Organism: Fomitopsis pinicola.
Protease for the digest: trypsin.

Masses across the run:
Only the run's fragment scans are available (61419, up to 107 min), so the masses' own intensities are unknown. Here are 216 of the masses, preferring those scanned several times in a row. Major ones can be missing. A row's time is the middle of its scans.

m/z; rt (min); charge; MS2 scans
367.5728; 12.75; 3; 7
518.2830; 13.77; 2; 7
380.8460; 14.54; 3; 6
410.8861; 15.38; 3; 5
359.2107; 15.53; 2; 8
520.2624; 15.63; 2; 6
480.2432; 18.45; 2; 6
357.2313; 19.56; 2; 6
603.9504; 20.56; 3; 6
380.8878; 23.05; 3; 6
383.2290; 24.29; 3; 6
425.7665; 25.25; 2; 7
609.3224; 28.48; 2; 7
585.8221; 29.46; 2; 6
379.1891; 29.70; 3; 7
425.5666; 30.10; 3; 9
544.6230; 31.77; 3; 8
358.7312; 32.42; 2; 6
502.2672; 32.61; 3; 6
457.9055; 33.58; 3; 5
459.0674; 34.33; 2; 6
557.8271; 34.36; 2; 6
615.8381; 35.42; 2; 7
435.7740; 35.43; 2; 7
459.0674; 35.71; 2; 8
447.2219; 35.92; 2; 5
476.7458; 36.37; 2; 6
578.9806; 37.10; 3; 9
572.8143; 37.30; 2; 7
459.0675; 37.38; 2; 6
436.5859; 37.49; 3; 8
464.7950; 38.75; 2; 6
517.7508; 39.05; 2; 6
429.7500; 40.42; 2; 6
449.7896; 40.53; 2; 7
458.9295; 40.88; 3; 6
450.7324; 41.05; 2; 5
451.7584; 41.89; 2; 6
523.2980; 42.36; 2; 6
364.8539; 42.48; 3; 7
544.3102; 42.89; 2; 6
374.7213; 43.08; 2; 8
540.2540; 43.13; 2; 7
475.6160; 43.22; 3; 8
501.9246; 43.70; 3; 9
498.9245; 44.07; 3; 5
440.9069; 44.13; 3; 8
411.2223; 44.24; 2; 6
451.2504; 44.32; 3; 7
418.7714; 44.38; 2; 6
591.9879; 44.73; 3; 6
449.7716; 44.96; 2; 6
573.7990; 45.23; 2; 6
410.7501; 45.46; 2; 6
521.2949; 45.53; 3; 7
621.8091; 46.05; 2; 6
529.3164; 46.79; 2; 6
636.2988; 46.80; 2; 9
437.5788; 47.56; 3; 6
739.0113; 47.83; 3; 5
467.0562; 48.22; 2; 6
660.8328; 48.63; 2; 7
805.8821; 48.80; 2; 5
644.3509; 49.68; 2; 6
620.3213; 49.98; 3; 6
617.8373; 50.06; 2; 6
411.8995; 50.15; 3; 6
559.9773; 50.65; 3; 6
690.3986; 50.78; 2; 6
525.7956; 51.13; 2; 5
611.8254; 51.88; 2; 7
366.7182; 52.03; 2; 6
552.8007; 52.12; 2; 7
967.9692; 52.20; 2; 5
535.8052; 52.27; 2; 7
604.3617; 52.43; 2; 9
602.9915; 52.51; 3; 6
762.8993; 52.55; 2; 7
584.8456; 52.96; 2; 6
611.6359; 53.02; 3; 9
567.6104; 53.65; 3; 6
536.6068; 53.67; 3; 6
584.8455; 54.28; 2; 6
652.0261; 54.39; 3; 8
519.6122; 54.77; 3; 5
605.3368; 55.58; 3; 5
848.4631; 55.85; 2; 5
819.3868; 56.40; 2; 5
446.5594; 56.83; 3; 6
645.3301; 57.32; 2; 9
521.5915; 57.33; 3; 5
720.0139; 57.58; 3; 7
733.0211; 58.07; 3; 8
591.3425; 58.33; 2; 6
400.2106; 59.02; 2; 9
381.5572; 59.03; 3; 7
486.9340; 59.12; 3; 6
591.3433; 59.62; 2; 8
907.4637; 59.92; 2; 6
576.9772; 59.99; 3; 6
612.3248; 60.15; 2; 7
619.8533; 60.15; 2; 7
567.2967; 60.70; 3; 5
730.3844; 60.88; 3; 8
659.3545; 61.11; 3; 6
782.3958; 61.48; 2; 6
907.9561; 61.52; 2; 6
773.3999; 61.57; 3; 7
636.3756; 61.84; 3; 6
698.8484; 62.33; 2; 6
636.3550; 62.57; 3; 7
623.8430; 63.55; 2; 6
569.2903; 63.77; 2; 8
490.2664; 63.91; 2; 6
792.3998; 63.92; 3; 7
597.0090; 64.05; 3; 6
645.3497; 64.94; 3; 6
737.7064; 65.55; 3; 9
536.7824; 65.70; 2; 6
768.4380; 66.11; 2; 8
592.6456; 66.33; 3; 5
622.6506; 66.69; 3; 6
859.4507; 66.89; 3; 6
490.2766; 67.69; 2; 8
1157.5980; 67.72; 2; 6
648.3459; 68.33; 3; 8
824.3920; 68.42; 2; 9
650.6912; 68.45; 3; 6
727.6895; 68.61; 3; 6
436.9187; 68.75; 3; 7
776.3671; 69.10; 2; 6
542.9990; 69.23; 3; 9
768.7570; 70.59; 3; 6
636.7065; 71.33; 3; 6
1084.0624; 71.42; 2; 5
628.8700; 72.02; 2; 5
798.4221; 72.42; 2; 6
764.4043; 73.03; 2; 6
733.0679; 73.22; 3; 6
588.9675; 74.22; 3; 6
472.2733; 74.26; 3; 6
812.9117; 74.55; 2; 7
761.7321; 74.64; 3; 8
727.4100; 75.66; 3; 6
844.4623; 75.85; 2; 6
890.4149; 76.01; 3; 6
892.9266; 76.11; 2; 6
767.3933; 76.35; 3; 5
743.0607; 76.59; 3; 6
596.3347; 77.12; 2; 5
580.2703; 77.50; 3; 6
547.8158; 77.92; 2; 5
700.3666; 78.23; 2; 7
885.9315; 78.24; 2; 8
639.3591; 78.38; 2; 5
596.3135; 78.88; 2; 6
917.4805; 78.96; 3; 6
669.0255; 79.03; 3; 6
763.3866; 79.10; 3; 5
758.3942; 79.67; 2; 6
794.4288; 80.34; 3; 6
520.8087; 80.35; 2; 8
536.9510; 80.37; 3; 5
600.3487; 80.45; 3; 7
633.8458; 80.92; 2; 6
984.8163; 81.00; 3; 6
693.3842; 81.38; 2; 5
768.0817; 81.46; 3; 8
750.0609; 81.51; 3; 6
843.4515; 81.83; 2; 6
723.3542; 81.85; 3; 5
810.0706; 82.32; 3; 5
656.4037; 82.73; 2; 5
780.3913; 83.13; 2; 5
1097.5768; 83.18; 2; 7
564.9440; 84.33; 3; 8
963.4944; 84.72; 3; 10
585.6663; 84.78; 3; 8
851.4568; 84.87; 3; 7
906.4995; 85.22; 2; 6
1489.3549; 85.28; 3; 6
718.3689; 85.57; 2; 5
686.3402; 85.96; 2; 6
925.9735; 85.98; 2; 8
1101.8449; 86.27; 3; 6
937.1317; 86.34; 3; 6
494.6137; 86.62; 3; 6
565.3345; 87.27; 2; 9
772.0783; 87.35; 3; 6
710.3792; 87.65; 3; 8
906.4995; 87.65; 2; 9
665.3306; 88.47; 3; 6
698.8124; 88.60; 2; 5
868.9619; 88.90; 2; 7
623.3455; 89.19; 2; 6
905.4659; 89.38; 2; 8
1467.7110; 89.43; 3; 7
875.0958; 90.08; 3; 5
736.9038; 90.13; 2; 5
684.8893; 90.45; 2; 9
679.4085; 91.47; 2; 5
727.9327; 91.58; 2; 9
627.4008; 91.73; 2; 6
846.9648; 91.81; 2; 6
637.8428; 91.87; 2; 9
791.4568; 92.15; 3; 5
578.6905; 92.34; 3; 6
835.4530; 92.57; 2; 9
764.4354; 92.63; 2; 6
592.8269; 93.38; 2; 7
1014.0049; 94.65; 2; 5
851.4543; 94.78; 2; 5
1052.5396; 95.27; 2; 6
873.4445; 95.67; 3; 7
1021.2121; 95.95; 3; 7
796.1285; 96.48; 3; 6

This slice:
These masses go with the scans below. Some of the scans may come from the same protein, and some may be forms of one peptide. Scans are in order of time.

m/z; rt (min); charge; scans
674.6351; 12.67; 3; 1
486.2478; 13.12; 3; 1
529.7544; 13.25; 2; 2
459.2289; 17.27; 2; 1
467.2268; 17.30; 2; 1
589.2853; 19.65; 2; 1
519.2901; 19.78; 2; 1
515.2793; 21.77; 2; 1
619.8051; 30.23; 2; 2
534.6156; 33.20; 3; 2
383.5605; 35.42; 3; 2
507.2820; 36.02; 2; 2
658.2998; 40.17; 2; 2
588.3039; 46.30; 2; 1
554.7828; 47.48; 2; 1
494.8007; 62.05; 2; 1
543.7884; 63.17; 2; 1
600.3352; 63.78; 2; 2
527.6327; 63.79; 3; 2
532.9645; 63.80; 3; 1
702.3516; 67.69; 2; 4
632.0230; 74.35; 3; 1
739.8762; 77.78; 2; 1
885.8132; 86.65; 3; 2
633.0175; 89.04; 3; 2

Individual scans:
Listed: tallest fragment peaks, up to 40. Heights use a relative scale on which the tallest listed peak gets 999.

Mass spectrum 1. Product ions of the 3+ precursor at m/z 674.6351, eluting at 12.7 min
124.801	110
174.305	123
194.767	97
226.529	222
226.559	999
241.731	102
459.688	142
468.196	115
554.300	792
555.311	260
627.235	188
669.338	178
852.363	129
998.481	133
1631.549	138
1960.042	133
Assigned peaks: 554.30 is y5; 669.34 is y6 +D; 998.48 is y10; 627.24 is b6; 852.36 is b8 +PQ; 468.20 is b9-18^2
ID: SDHGETPQTANGSADPNAPR
Estimated confidence: highly likely, 90%
Could also be: none
Source protein: Branchpoint-bridging protein (FOMPIDRAFT_1048807, S8E8N7, Fomitopsis schrenkii)

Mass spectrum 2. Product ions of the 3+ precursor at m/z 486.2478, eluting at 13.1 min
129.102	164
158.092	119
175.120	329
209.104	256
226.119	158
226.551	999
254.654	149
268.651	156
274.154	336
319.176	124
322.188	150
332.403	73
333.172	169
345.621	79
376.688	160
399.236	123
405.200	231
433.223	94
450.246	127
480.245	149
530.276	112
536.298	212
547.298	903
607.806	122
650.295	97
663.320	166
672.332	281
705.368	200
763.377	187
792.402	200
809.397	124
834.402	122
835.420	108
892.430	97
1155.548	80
Assigned peaks: 175.12 is y1 +R; 322.19 is y2 +F; 450.25 is y3 +Q; 547.30 is y4 +P; 274.15 is y4^2; 705.37 is y6 +GT; 792.40 is y7 +S; 607.81 is y10^2 +RHE; 672.33 is y11^2 +E; 399.24 is b3 +IER; 536.30 is b4 +H; 268.65 is b4^2; 333.17 is b5^2 +E; 376.69 is b6^2 +S; 809.40 is b7 +G; 405.20 is b7^2; 158.09 is y1-17; 433.22 is y3-17; 530.28 is y4-17; 663.32 is y11-18^2; 892.43 is b8-18; 480.25 is p-18^3; 226.12 is internal PQ
ID: IERHESGTPQFR
Estimated confidence: almost certain, 99%
Could also be: none
Source protein: Methyltransferase type 11 domain-containing protein (FOMPIDRAFT_1021214, S8G7U6, Fomitopsis schrenkii)

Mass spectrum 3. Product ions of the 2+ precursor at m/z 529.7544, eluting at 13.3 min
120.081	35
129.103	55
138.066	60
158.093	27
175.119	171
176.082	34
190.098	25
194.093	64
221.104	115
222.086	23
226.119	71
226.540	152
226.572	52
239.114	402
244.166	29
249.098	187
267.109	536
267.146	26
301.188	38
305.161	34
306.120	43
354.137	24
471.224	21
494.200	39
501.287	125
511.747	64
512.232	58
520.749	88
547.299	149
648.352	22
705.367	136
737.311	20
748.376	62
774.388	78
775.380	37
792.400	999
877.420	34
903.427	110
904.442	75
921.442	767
Compared with scan 2, the neutral mass is about 398.23 Da lighter. Shared peaks include scan 2's y1, y4, y6 and y7.
Assigned peaks: 175.12 is y1 +R; 547.30 is y4 +PQF; 648.35 is y5 +T; 705.37 is y6 +G; 792.40 is y7 +S; 921.44 is y8 +E; 267.11 is b2 +HE; 354.14 is b3 +S; 158.09 is y1-17; 305.16 is y2-17; 774.39 is y7-18; 775.38 is y7-17; 903.43 is y8-18; 249.10 is b2-18; 494.20 is b5-18; 239.11 is a2; 520.75 is p-18^2; 226.12 is internal PQ; 120.08 is imm(F)
ID: HESGTPQFR
Estimated confidence: almost certain, 99%
Could also be: none
Source protein: Methyltransferase type 11 domain-containing protein (FOMPIDRAFT_1021214, S8G7U6, Fomitopsis schrenkii)

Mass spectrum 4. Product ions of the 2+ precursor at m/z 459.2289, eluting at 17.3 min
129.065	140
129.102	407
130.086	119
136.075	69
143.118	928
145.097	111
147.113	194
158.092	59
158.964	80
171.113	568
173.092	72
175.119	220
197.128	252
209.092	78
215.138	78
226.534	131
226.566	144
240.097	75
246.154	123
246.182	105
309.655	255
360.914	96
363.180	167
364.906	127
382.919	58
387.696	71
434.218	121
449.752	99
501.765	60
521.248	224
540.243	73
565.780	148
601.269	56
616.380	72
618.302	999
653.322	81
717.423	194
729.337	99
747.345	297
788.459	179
Assigned peaks: 175.12 is y1 +R; 363.18 is y3 +GM; 434.22 is y4 +A; 521.25 is y5 +S; 618.30 is y6 +P; 309.66 is y6^2; 747.35 is y7 +E; 171.11 is b2 +AV; 158.09 is y1-17; 729.34 is y7-18; 143.12 is a2; 129.07 is internal AG
ID: AVEPSAGMR
Estimated confidence: almost certain, 99%
Could also be: none
Source protein: Methyltransferase type 11 domain-containing protein (FOMPIDRAFT_1021214, S8G7U6, Fomitopsis schrenkii)

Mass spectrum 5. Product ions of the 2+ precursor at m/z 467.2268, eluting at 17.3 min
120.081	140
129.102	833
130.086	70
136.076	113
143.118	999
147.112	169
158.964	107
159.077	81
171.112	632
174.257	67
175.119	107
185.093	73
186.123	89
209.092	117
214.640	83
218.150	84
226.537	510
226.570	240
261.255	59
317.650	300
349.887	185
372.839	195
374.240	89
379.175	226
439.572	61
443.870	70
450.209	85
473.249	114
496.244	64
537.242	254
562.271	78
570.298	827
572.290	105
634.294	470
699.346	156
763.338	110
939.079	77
Relative to scan 4, this peptide measures about 16.00 Da heavier. Shared peaks include scan 4's b2 and y1. Shifted by that mass, divided by the ion's charge: that scan's y3 to 379.18, y4 to 450.21, y5 to 537.24, y6 to 634.29, y6^2 to 317.65.
Assigned peaks: 175.12 is y1 +R; 379.18 is y3 +GM(ox); 450.21 is y4 +A; 537.24 is y5 +S; 634.29 is y6 +P; 317.65 is y6^2; 763.34 is y7 +E; 171.11 is b2 +AV; 570.30 is y6-64; 143.12 is a2
ID: AVEPSAGM(ox)R
Estimated confidence: almost certain, 99%
Could also be: none
Source protein: Methyltransferase type 11 domain-containing protein (FOMPIDRAFT_1021214, S8G7U6, Fomitopsis schrenkii)

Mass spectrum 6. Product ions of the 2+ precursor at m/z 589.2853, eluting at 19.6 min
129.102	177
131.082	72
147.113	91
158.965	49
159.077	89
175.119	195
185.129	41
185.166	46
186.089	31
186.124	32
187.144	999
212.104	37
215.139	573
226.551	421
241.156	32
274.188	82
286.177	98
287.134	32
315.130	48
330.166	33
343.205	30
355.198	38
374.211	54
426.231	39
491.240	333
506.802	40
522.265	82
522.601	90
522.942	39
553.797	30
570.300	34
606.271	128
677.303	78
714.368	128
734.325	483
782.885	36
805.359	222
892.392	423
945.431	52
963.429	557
Assigned peaks: 175.12 is y1 +R; 274.19 is y2 +V; 491.24 is y4 +GC(cam); 606.27 is y5 +D; 677.30 is y6 +A; 734.33 is y7 +G; 805.36 is y8 +A; 892.39 is y9 +S; 963.43 is y10 +A; 215.14 is b2 +TL; 286.18 is b3 +A; 945.43 is y10-18; 355.20 is b4-18; 426.23 is b5-18; 187.14 is a2; 131.08 is internal AS-28; 159.08 is internal AS; 185.13 is internal LA; 287.13 is internal ASAG; 315.13 is internal AGAD
ID: TLASAGADGC(cam)VR
Estimated confidence: almost certain, 99%
Could also be: none
Source protein: Anaphase-promoting complex subunit 4-like WD40 domain-containing protein (FOMPIDRAFT_1023695, S8FGL1, Fomitopsis schrenkii)

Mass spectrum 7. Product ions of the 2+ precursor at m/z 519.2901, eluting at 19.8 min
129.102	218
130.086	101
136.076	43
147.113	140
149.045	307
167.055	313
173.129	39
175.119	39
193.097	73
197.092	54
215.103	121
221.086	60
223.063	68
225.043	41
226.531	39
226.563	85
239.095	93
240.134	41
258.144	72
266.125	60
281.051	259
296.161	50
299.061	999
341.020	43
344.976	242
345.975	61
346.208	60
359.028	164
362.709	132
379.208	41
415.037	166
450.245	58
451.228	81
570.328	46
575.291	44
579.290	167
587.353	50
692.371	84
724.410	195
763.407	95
Assigned peaks: 147.11 is y1 +K; 346.21 is y3 +AQ; 587.35 is y5 +QI; 724.41 is y6 +H; 362.71 is y6^2; 215.10 is b2 +(ac)-AT; 451.23 is b4 +VH; 579.29 is b5 +Q; 692.37 is b6 +I; 763.41 is b7 +A; 129.10 is y1-18; 130.09 is y1-17; 258.14 is y2-17; 570.33 is y5-17; 197.09 is b2-18; 296.16 is b3-18; 379.21 is internal HQI; 450.25 is internal HQIA
ID: (ac)-ATVHQIAQK
Estimated confidence: almost certain, 99%
Could also be: none
Source protein: Methyltransferase type 11 domain-containing protein (FOMPIDRAFT_1021214, S8G7U6, Fomitopsis schrenkii)

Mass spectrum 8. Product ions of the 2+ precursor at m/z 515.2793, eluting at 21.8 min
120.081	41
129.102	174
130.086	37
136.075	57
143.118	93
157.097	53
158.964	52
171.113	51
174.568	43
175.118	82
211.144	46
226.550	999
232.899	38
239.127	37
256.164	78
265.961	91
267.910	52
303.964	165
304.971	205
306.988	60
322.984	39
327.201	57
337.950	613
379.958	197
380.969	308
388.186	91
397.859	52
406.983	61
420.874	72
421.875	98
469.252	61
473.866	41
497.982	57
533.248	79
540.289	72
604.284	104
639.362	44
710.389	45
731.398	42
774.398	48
Assigned peaks: 175.12 is y1 +R; 533.25 is y5; 604.28 is y6 +A; 157.10 is b2 +GV; 256.16 is b3 +V; 327.20 is b4 +A; 469.25 is y5-64; 540.29 is y6-64; 710.39 is y8-64; 129.10 is a2
ID: GVVAVAGGM(ox)PR
Estimated confidence: highly likely, 90%
Could also be: none
Source protein: ClpP/crotonase (FOMPIDRAFT_1142360, S8FQA6, Fomitopsis schrenkii)

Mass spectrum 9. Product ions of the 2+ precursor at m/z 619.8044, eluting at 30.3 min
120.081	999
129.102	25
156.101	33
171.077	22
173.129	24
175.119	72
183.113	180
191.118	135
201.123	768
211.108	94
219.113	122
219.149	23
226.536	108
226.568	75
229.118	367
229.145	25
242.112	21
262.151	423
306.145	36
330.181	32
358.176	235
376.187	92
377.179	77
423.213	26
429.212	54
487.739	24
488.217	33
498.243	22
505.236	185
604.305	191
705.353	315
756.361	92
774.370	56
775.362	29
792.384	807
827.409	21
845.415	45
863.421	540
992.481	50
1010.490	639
Assigned peaks: 175.12 is y1 +R; 262.15 is y2 +S; 377.18 is y3 +D; 505.24 is y4 +Q; 604.31 is y5 +V; 705.35 is y6 +T; 792.38 is y7 +S; 863.42 is y8 +A; 1010.49 is y9 +F; 229.12 is b2 +EV; 376.19 is b3 +F; 774.37 is y7-18; 775.36 is y7-17; 423.21 is y8-18^2; 992.48 is y9-18; 211.11 is b2-18; 358.18 is b3-18; 429.21 is b4-18; 201.12 is a2; 191.12 is internal FA-28; 219.11 is internal FA; 306.15 is internal FAS; 120.08 is imm(F)
ID: EVFASTVQDSR
Estimated confidence: almost certain, 99%
Could also be: none
Source protein: Methyltransferase type 11 domain-containing protein (FOMPIDRAFT_1021214, S8G7U6, Fomitopsis schrenkii)

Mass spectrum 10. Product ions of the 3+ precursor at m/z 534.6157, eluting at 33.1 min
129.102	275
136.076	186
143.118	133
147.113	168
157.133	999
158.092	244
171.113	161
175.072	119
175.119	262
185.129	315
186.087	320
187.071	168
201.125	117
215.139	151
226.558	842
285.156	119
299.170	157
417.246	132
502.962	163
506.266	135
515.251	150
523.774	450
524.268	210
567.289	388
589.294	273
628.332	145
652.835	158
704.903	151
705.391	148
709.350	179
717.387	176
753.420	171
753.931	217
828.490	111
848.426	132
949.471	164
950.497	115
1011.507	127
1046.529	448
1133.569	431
Assigned peaks: 175.12 is y1 +R; 417.25 is y3 +IE; 589.29 is y5 +GD; 717.39 is y6 +K; 848.43 is y7 +M; 949.47 is y8 +T; 1046.53 is y9 +P; 523.77 is y9^2; 1133.57 is y10 +S; 567.29 is y10^2; 709.35 is y13^2 +NAV; 185.13 is b2 +AL; 299.17 is b3 +N; 158.09 is y1-17; 515.25 is y4-17; 157.13 is a2; 143.12 is internal AV-28; 171.11 is internal AV; 186.09 is internal NA; 285.16 is internal NAV
ID: ALNAVSPTMKGDIER
Estimated confidence: almost certain, 99%
Could also be: none
Source protein: ClpP/crotonase (FOMPIDRAFT_1142360, S8FQA6, Fomitopsis schrenkii)

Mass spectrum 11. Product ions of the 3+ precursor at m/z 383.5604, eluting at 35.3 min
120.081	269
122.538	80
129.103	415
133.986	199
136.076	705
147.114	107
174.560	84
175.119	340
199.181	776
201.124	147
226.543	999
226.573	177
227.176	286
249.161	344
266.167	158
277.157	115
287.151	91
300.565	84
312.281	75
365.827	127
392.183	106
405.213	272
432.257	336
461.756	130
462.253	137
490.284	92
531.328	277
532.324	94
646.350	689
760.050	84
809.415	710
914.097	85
Assigned peaks: 175.12 is y1 +R; 432.26 is y3 +KE; 531.33 is y4 +V; 266.17 is y4^2; 646.35 is y5 +D; 809.42 is y6 +Y; 405.21 is y6^2; 461.76 is y7^2 +L; 227.18 is b2 +II; 199.18 is a2; 249.16 is internal LY-28; 277.16 is internal LY; 392.18 is internal LYD; 136.08 is imm(Y); 462.25 is y7^2 iso1
ID: IILYDVKER
Estimated confidence: almost certain, 99%
Could also be: none
Source protein: Anaphase-promoting complex subunit 4-like WD40 domain-containing protein (FOMPIDRAFT_1023695, S8FGL1, Fomitopsis schrenkii)

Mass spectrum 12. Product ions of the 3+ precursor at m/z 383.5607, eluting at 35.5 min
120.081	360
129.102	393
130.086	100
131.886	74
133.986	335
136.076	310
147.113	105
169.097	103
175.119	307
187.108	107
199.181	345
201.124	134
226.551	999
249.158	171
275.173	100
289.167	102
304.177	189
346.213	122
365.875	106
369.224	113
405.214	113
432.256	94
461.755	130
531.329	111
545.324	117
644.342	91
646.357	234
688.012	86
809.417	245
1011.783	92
The same precursor as scan 11 and at about the same time. Shared peaks include scan 11's y1, y3, y4, y5, y6, y6^2 and y7^2.
Assigned peaks: 175.12 is y1 +R; 432.26 is y3 +KE; 531.33 is y4 +V; 646.36 is y5 +D; 809.42 is y6 +Y; 405.21 is y6^2; 461.76 is y7^2 +L; 199.18 is a2; 136.08 is imm(Y)
ID: IILYDVKER
Estimated confidence: almost certain, 99%
Could also be: none
Source protein: Anaphase-promoting complex subunit 4-like WD40 domain-containing protein (FOMPIDRAFT_1023695, S8FGL1, Fomitopsis schrenkii)

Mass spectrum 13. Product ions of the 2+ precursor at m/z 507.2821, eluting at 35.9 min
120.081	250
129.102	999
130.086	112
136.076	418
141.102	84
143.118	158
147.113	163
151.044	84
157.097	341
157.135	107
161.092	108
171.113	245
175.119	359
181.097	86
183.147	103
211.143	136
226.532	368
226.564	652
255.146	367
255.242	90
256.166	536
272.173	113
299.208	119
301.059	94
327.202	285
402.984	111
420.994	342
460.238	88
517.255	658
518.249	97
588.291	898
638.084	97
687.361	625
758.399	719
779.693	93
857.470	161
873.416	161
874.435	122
Against scan 8, this peptide measures about 15.99 Da lighter. The peaks in common include that scan's b2, b3, b4 and y1. Shifted by that mass: that scan's y5 to 517.26, y6 to 588.29.
Assigned peaks: 175.12 is y1 +R; 272.17 is y2 +P; 460.24 is y4 +GM; 517.26 is y5 +G; 588.29 is y6 +A; 687.36 is y7 +V; 758.40 is y8 +A; 857.47 is y9 +V; 157.10 is b2 +GV; 256.17 is b3 +V; 327.20 is b4 +A; 255.15 is y2-17; 129.10 is a2; 299.21 is a4; 143.12 is internal VA-28; 171.11 is internal VA
ID: GVVAVAGGMPR
Estimated confidence: almost certain, 99%
Could also be: none
Source protein: ClpP/crotonase (FOMPIDRAFT_1142360, S8FQA6, Fomitopsis schrenkii)

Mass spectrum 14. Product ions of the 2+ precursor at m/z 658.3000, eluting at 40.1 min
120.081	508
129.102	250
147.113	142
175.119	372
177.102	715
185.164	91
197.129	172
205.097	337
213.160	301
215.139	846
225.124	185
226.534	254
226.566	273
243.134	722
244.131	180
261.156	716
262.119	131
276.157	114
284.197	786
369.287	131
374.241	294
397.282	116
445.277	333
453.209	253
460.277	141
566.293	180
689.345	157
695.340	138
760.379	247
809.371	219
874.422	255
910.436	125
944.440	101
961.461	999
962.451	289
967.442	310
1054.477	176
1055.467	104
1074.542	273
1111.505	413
Assigned peaks: 175.12 is y1 +R; 453.21 is y3 +YD; 566.29 is y4 +L; 695.34 is y5 +E; 809.37 is y6 +N; 910.44 is y7 +T; 967.44 is y8 +G; 1054.48 is y9 +S; 1111.51 is y10 +G; 205.10 is b2 +GF; 262.12 is b3 +G; 177.10 is a2; 120.08 is imm(F)
ID: GFGSGTNELYDR
Estimated confidence: almost certain, 99%
Could also be: none
Source protein: Methyltransferase type 11 domain-containing protein (FOMPIDRAFT_1021214, S8G7U6, Fomitopsis schrenkii)
Probably mixed in: ELISNANDALEK/2 at m/z 658.84, with 147.11 is y1; 243.13 is b2; 276.16 is y2; 460.28 is y4; 689.35 is y6; 760.38 is y7; 874.42 is y8; 961.46 is y9; 1074.54 is y10

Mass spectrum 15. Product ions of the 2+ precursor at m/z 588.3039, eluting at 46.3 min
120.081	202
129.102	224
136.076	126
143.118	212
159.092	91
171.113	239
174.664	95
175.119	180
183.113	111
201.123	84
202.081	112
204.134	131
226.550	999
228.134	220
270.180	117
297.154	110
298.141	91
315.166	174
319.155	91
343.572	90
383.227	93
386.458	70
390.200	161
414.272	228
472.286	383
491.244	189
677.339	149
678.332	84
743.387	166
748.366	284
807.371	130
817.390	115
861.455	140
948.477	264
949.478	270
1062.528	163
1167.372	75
Assigned peaks: 204.13 is y2 +GK; 319.16 is y3 +D; 390.20 is y4 +A; 491.24 is y5 +T; 677.34 is y6 +W; 748.37 is y7 +A; 861.46 is y8 +L; 948.48 is y9 +S; 1062.53 is y10 +N; 228.13 is b2 +IN; 315.17 is b3 +S; 129.10 is y1-18; 297.15 is b3-18; 298.14 is b3-17; 159.09 is imm(W); 949.48 is y9 iso1
ID: INSLAWTADGK
Estimated confidence: almost certain, 99%
Could also be: none
Source protein: Anaphase-promoting complex subunit 4-like WD40 domain-containing protein (FOMPIDRAFT_1023695, S8FGL1, Fomitopsis schrenkii)

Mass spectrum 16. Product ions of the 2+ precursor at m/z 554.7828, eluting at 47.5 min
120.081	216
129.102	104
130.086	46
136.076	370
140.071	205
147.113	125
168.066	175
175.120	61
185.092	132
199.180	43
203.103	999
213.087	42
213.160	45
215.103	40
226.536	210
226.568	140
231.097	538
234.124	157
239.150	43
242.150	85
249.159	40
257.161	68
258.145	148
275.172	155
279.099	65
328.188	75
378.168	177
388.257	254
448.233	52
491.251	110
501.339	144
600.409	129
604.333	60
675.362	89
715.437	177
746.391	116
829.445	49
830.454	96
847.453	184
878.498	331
Assigned peaks: 175.12 is y1 +R; 448.23 is y3 +IC(cam); 675.36 is y5 +NI; 746.39 is y6 +A; 847.45 is y7 +T; 829.45 is y7-18; 234.12 is a2; 120.08 is imm(F)
ID: NFTANIIC(cam)R
Estimated confidence: highly likely, 90%
Could also be: none
Source protein: Branchpoint-bridging protein (FOMPIDRAFT_1048807, S8E8N7, Fomitopsis schrenkii)
Probably mixed in: TEYDVILQK/2 at m/z 554.80, with 147.11 is y1; 231.10 is b2; 275.17 is y2; 388.26 is y3; 501.34 is y4; 600.41 is y5; 715.44 is y6; 878.50 is y7

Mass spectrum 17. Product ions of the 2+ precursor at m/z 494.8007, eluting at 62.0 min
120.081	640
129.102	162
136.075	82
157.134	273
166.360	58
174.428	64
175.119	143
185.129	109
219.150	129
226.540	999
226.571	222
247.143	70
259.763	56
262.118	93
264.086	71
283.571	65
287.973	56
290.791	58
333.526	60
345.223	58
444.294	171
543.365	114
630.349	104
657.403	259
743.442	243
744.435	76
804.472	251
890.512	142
Assigned peaks: 175.12 is y1 +R; 345.22 is y3 +VA; 444.29 is y4 +V; 543.37 is y5 +V; 657.40 is y6 +N; 804.47 is y7 +F; 185.13 is b2 +AL; 743.44 is b7; 157.13 is a2; 262.12 is internal FN; 120.08 is imm(F)
ID: ALFNVVVAR
Estimated confidence: almost certain, 99%
Could also be: none
Source protein: DNA damage-binding protein 1 (DAEQUDRAFT_714689, A0A165N7W8, Daedalea quercina)

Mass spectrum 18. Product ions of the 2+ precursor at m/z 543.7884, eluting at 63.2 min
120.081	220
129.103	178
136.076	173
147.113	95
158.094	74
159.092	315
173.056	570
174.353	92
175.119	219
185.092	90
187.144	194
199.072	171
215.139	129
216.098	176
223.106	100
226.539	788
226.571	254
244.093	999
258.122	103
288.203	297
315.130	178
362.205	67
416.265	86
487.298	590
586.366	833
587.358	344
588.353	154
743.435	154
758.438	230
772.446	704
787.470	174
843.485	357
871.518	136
Assigned peaks: 175.12 is y1 +R; 288.20 is y2 +L; 416.27 is y3 +Q; 487.30 is y4 +A; 586.37 is y5 +V; 772.45 is y6 +W; 843.49 is y7 +A; 173.06 is b2 +DG; 244.09 is b3 +A; 315.13 is b4 +A; 158.09 is y1-17; 216.10 is a3; 258.12 is internal AW; 159.09 is imm(W)
ID: DGAAWVAQLR
Estimated confidence: almost certain, 99%
Could also be: none
Source protein: Methyltransferase type 11 domain-containing protein (FOMPIDRAFT_1021214, S8G7U6, Fomitopsis schrenkii)

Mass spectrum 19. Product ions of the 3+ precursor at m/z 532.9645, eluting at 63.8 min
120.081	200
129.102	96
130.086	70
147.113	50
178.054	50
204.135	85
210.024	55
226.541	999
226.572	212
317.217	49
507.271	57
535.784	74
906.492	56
Assigned peaks: 147.11 is y1 +K; 204.14 is y2 +G; 317.22 is y3 +L; 906.49 is y8; 507.27 is b5; 129.10 is y1-18; 130.09 is y1-17
ID: IAGHQLASEM(ox)LLLGK
Estimated confidence: highly likely, 90%
Could also be: none
Source protein: ClpP/crotonase (FOMPIDRAFT_1142360, S8FQA6, Fomitopsis schrenkii)

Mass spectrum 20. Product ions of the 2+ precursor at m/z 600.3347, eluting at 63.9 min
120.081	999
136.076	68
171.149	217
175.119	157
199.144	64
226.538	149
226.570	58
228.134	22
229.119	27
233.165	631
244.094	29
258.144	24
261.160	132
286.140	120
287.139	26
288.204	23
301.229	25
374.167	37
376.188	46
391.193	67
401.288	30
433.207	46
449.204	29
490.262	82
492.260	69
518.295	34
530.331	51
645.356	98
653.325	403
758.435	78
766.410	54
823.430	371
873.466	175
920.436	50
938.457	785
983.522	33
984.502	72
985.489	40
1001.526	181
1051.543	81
Assigned peaks: 175.12 is y1 +R; 288.20 is y2 +L; 401.29 is y3 +I; 530.33 is y4 +E; 645.36 is y5 +D; 758.44 is y6 +I; 873.47 is y7 +D; 1001.53 is y8 +Q; 199.14 is b2 +VV; 983.52 is y8-18; 984.50 is y8-17; 492.26 is y8-18^2; 171.15 is a2
ID: VVQDIDEILR
Estimated confidence: almost certain, 99%
Could also be: none
Source protein: Methyltransferase type 11 domain-containing protein (FOMPIDRAFT_1021214, S8G7U6, Fomitopsis schrenkii)
Probably mixed in: FLDGIYVSER/2 at m/z 599.81, with 261.16 is b2; 376.19 is b3; 391.19 is y3; 433.21 is b4; 490.26 is y4; 653.33 is y5; 766.41 is y6; 823.43 is y7; 938.46 is y8; 1051.54 is y9

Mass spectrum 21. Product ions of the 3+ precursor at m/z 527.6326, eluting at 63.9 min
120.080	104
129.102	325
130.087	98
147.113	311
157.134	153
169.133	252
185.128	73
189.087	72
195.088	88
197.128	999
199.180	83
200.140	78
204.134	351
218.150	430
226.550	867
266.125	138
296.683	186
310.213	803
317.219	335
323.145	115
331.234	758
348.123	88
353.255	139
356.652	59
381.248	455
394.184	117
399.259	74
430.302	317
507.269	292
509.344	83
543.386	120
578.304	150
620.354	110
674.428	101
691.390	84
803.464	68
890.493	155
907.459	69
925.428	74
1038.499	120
Compared with scan 19, the neutral mass is about 16.00 Da lighter. Recurring here: scan 19's b5, y1, y2 and y3. Shifted by that mass: scan 19's y8 to 890.49.
Assigned peaks: 147.11 is y1 +K; 204.13 is y2 +G; 317.22 is y3 +L; 430.30 is y4 +L; 543.39 is y5 +L; 674.43 is y6 +M; 803.46 is y7 +E; 890.49 is y8 +S; 185.13 is b2 +IA; 507.27 is b5 +GHQ; 620.35 is b6 +L; 691.39 is b7 +A; 907.46 is b9 +SE; 1038.50 is b10 +M; 129.10 is y1-18; 130.09 is y1-17; 157.13 is a2; 266.13 is internal AGH; 323.15 is internal GHQ; 348.12 is internal SEM; 394.18 is internal AGHQ
ID: IAGHQLASEMLLLGK
Estimated confidence: almost certain, 99%
Could also be: none
Source protein: ClpP/crotonase (FOMPIDRAFT_1142360, S8FQA6, Fomitopsis schrenkii)

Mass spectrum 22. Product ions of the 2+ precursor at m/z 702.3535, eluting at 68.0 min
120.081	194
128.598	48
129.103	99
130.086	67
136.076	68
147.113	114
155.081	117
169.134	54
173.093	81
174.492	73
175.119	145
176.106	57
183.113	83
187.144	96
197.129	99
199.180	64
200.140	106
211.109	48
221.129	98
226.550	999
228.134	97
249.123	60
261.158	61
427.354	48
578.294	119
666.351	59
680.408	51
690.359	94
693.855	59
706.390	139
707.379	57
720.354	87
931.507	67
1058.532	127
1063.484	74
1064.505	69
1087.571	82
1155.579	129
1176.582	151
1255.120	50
Assigned peaks: nothing assigned
ID: unidentified

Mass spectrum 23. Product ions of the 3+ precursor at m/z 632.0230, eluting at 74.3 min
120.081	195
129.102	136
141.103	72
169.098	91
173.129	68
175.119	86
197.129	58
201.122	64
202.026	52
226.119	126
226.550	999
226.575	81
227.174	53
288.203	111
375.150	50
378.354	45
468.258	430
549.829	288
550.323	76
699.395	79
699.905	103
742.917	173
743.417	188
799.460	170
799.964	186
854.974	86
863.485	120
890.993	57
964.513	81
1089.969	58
Assigned peaks: 175.12 is y1 +R; 288.20 is y2 +L; 549.83 is y9^2; 699.40 is y12^2 +AID; 742.92 is y13^2 +S; 799.46 is y14^2 +L; 863.49 is y15^2 +Q; 169.10 is b2 +AP; 964.51 is b10; 854.97 is y15-17^2; 141.10 is a2; 120.08 is imm(F); 743.42 is y13^2 iso1; 799.96 is y14^2 iso1
ID: APQLSAIDAPLFRPELR
Estimated confidence: almost certain, 99%
Could also be: none
Source protein: DNA damage-binding protein 1 (DAEQUDRAFT_714689, A0A165N7W8, Daedalea quercina)

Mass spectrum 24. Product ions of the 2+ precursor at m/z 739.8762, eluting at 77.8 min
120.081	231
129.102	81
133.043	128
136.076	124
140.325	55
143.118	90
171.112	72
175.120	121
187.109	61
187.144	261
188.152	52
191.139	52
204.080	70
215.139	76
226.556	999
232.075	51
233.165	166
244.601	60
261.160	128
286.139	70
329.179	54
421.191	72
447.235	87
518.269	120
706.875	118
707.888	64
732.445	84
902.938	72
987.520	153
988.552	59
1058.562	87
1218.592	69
Assigned peaks: 447.24 is y3 +WNK; 518.27 is y4 +A; 987.52 is y9; 1058.56 is y10 +A; 261.16 is b2 +IF; 421.19 is b3 +C(cam); 1218.59 is b11; 129.10 is y1-18; 233.17 is a2; 120.08 is imm(F); 133.04 is imm(C(cam))
ID: IFC(cam)AGADLIAWNK
Estimated confidence: almost certain, 99%
Could also be: none
Source protein: ClpP/crotonase (FOMPIDRAFT_1142360, S8FQA6, Fomitopsis schrenkii)

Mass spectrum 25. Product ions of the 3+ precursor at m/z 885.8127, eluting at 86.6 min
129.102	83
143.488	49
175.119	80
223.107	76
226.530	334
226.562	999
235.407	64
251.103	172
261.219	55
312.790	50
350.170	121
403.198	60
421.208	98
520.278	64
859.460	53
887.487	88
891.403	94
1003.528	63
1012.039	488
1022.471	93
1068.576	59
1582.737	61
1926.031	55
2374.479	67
Assigned peaks: 175.12 is y1 +R; 1926.03 is y16; 1012.04 is y17^2 +P; 1068.58 is y18^2 +L; 251.10 is b2 +SY; 350.17 is b3 +V; 421.21 is b4 +A; 520.28 is b5 +V; 1003.53 is y17-17^2; 403.20 is b4-18; 223.11 is a2
ID: SYVAVLPPDEKEKVVQDIDEILR
Estimated confidence: highly likely, 90%
Could also be: none
Source protein: Methyltransferase type 11 domain-containing protein (FOMPIDRAFT_1021214, S8G7U6, Fomitopsis schrenkii)

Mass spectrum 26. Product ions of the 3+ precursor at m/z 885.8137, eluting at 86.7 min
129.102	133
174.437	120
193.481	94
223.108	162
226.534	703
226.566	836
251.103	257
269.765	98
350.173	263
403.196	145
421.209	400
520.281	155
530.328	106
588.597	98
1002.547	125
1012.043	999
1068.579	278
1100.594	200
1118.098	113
The same precursor as scan 25 and at about the same time. The peaks in common include that scan's b2, b3, b4, b5, y17^2 and y18^2.
Assigned peaks: 530.33 is y4; 1100.59 is y9; 1012.04 is y17^2; 1068.58 is y18^2 +L; 1118.10 is y19^2 +V; 251.10 is b2 +SY; 350.17 is b3 +V; 421.21 is b4 +A; 520.28 is b5 +V; 403.20 is b4-18; 223.11 is a2
ID: SYVAVLPPDEKEKVVQDIDEILR
Estimated confidence: highly likely, 90%
Could also be: none
Source protein: Methyltransferase type 11 domain-containing protein (FOMPIDRAFT_1021214, S8G7U6, Fomitopsis schrenkii)

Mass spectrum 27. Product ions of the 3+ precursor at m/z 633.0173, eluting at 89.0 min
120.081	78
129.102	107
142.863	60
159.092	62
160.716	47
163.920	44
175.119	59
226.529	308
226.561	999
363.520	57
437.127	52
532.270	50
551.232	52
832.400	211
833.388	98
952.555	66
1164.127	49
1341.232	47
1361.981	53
Assigned peaks: 175.12 is y1 +R; 532.27 is y4 +LED; 832.40 is y6 +WN; 952.56 is b10; 159.09 is imm(W)
ID: VLKPGGVVAMIWNLEDR
Estimated confidence: highly likely, 90%
Could also be: none
Source protein: Methyltransferase type 11 domain-containing protein (FOMPIDRAFT_1021214, S8G7U6, Fomitopsis schrenkii)

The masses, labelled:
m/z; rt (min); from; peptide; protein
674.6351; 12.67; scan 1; SDHGETPQTANGSADPNAPR; Branchpoint-bridging protein (S8E8N7)
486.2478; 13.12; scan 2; IERHESGTPQFR; Methyltransferase type 11 domain-containing protein (S8G7U6)
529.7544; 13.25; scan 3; HESGTPQFR; Methyltransferase type 11 domain-containing protein (S8G7U6)
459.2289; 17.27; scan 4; AVEPSAGMR; Methyltransferase type 11 domain-containing protein (S8G7U6)
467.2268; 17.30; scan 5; AVEPSAGM(ox)R; Methyltransferase type 11 domain-containing protein (S8G7U6)
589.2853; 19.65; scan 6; TLASAGADGC(cam)VR; Anaphase-promoting complex subunit 4-like WD40 domain-containing protein (S8FGL1)
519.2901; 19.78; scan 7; (ac)-ATVHQIAQK; Methyltransferase type 11 domain-containing protein (S8G7U6)
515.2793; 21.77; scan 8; GVVAVAGGM(ox)PR; ClpP/crotonase (S8FQA6)
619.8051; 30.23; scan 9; EVFASTVQDSR; Methyltransferase type 11 domain-containing protein (S8G7U6)
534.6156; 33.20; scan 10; ALNAVSPTMKGDIER; ClpP/crotonase (S8FQA6)
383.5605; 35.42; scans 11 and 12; IILYDVKER; Anaphase-promoting complex subunit 4-like WD40 domain-containing protein (S8FGL1)
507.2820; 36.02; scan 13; GVVAVAGGMPR; ClpP/crotonase (S8FQA6)
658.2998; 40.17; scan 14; GFGSGTNELYDR; Methyltransferase type 11 domain-containing protein (S8G7U6)
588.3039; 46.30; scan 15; INSLAWTADGK; Anaphase-promoting complex subunit 4-like WD40 domain-containing protein (S8FGL1)
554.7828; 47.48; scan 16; NFTANIIC(cam)R; Branchpoint-bridging protein (S8E8N7)
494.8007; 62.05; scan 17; ALFNVVVAR; DNA damage-binding protein 1 (A0A165N7W8)
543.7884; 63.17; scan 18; DGAAWVAQLR; Methyltransferase type 11 domain-containing protein (S8G7U6)
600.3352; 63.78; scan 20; VVQDIDEILR; Methyltransferase type 11 domain-containing protein (S8G7U6)
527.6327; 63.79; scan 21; IAGHQLASEMLLLGK; ClpP/crotonase (S8FQA6)
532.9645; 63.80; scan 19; IAGHQLASEM(ox)LLLGK; ClpP/crotonase (S8FQA6)
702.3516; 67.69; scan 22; unlabelled; -
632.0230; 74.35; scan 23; APQLSAIDAPLFRPELR; DNA damage-binding protein 1 (A0A165N7W8)
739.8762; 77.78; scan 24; IFC(cam)AGADLIAWNK; ClpP/crotonase (S8FQA6)
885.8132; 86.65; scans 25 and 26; SYVAVLPPDEKEKVVQDIDEILR; Methyltransferase type 11 domain-containing protein (S8G7U6)
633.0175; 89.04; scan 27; VLKPGGVVAMIWNLEDR; Methyltransferase type 11 domain-containing protein (S8G7U6)

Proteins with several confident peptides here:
- Scans 1 and 16: 2 peptides of Branchpoint-bridging protein (FOMPIDRAFT_1048807, S8E8N7, Fomitopsis schrenkii). These scans cover residues 58-77 and 336-344 of its 508 residues.
- Scans 2, 3, 4, 5, 7, 9, 14, 18, 20, 25, 26 and 27: 10 peptides of Methyltransferase type 11 domain-containing protein (FOMPIDRAFT_1021214, S8G7U6, Fomitopsis schrenkii). These scans cover residues 2-22, 76-95, 138-164, 167-178 and 222-244 of its 273 residues.
- Scans 6, 11, 12 and 15: 3 peptides of Anaphase-promoting complex subunit 4-like WD40 domain-containing protein (FOMPIDRAFT_1023695, S8FGL1, Fomitopsis schrenkii). These scans cover residues 503-511, 525-535 and 578-589 of its 597 residues.
- Scans 8, 10, 13, 19, 21 and 24: 4 peptides of ClpP/crotonase (FOMPIDRAFT_1142360, S8FQA6, Fomitopsis schrenkii). These scans cover residues 10-24, 46-58, 130-140 and 144-158 of its 259 residues.
- Scans 17 and 23: 2 peptides of DNA damage-binding protein 1 (DAEQUDRAFT_714689, A0A165N7W8, Daedalea quercina). These scans cover residues 42-50 and 186-202 of its 1437 residues.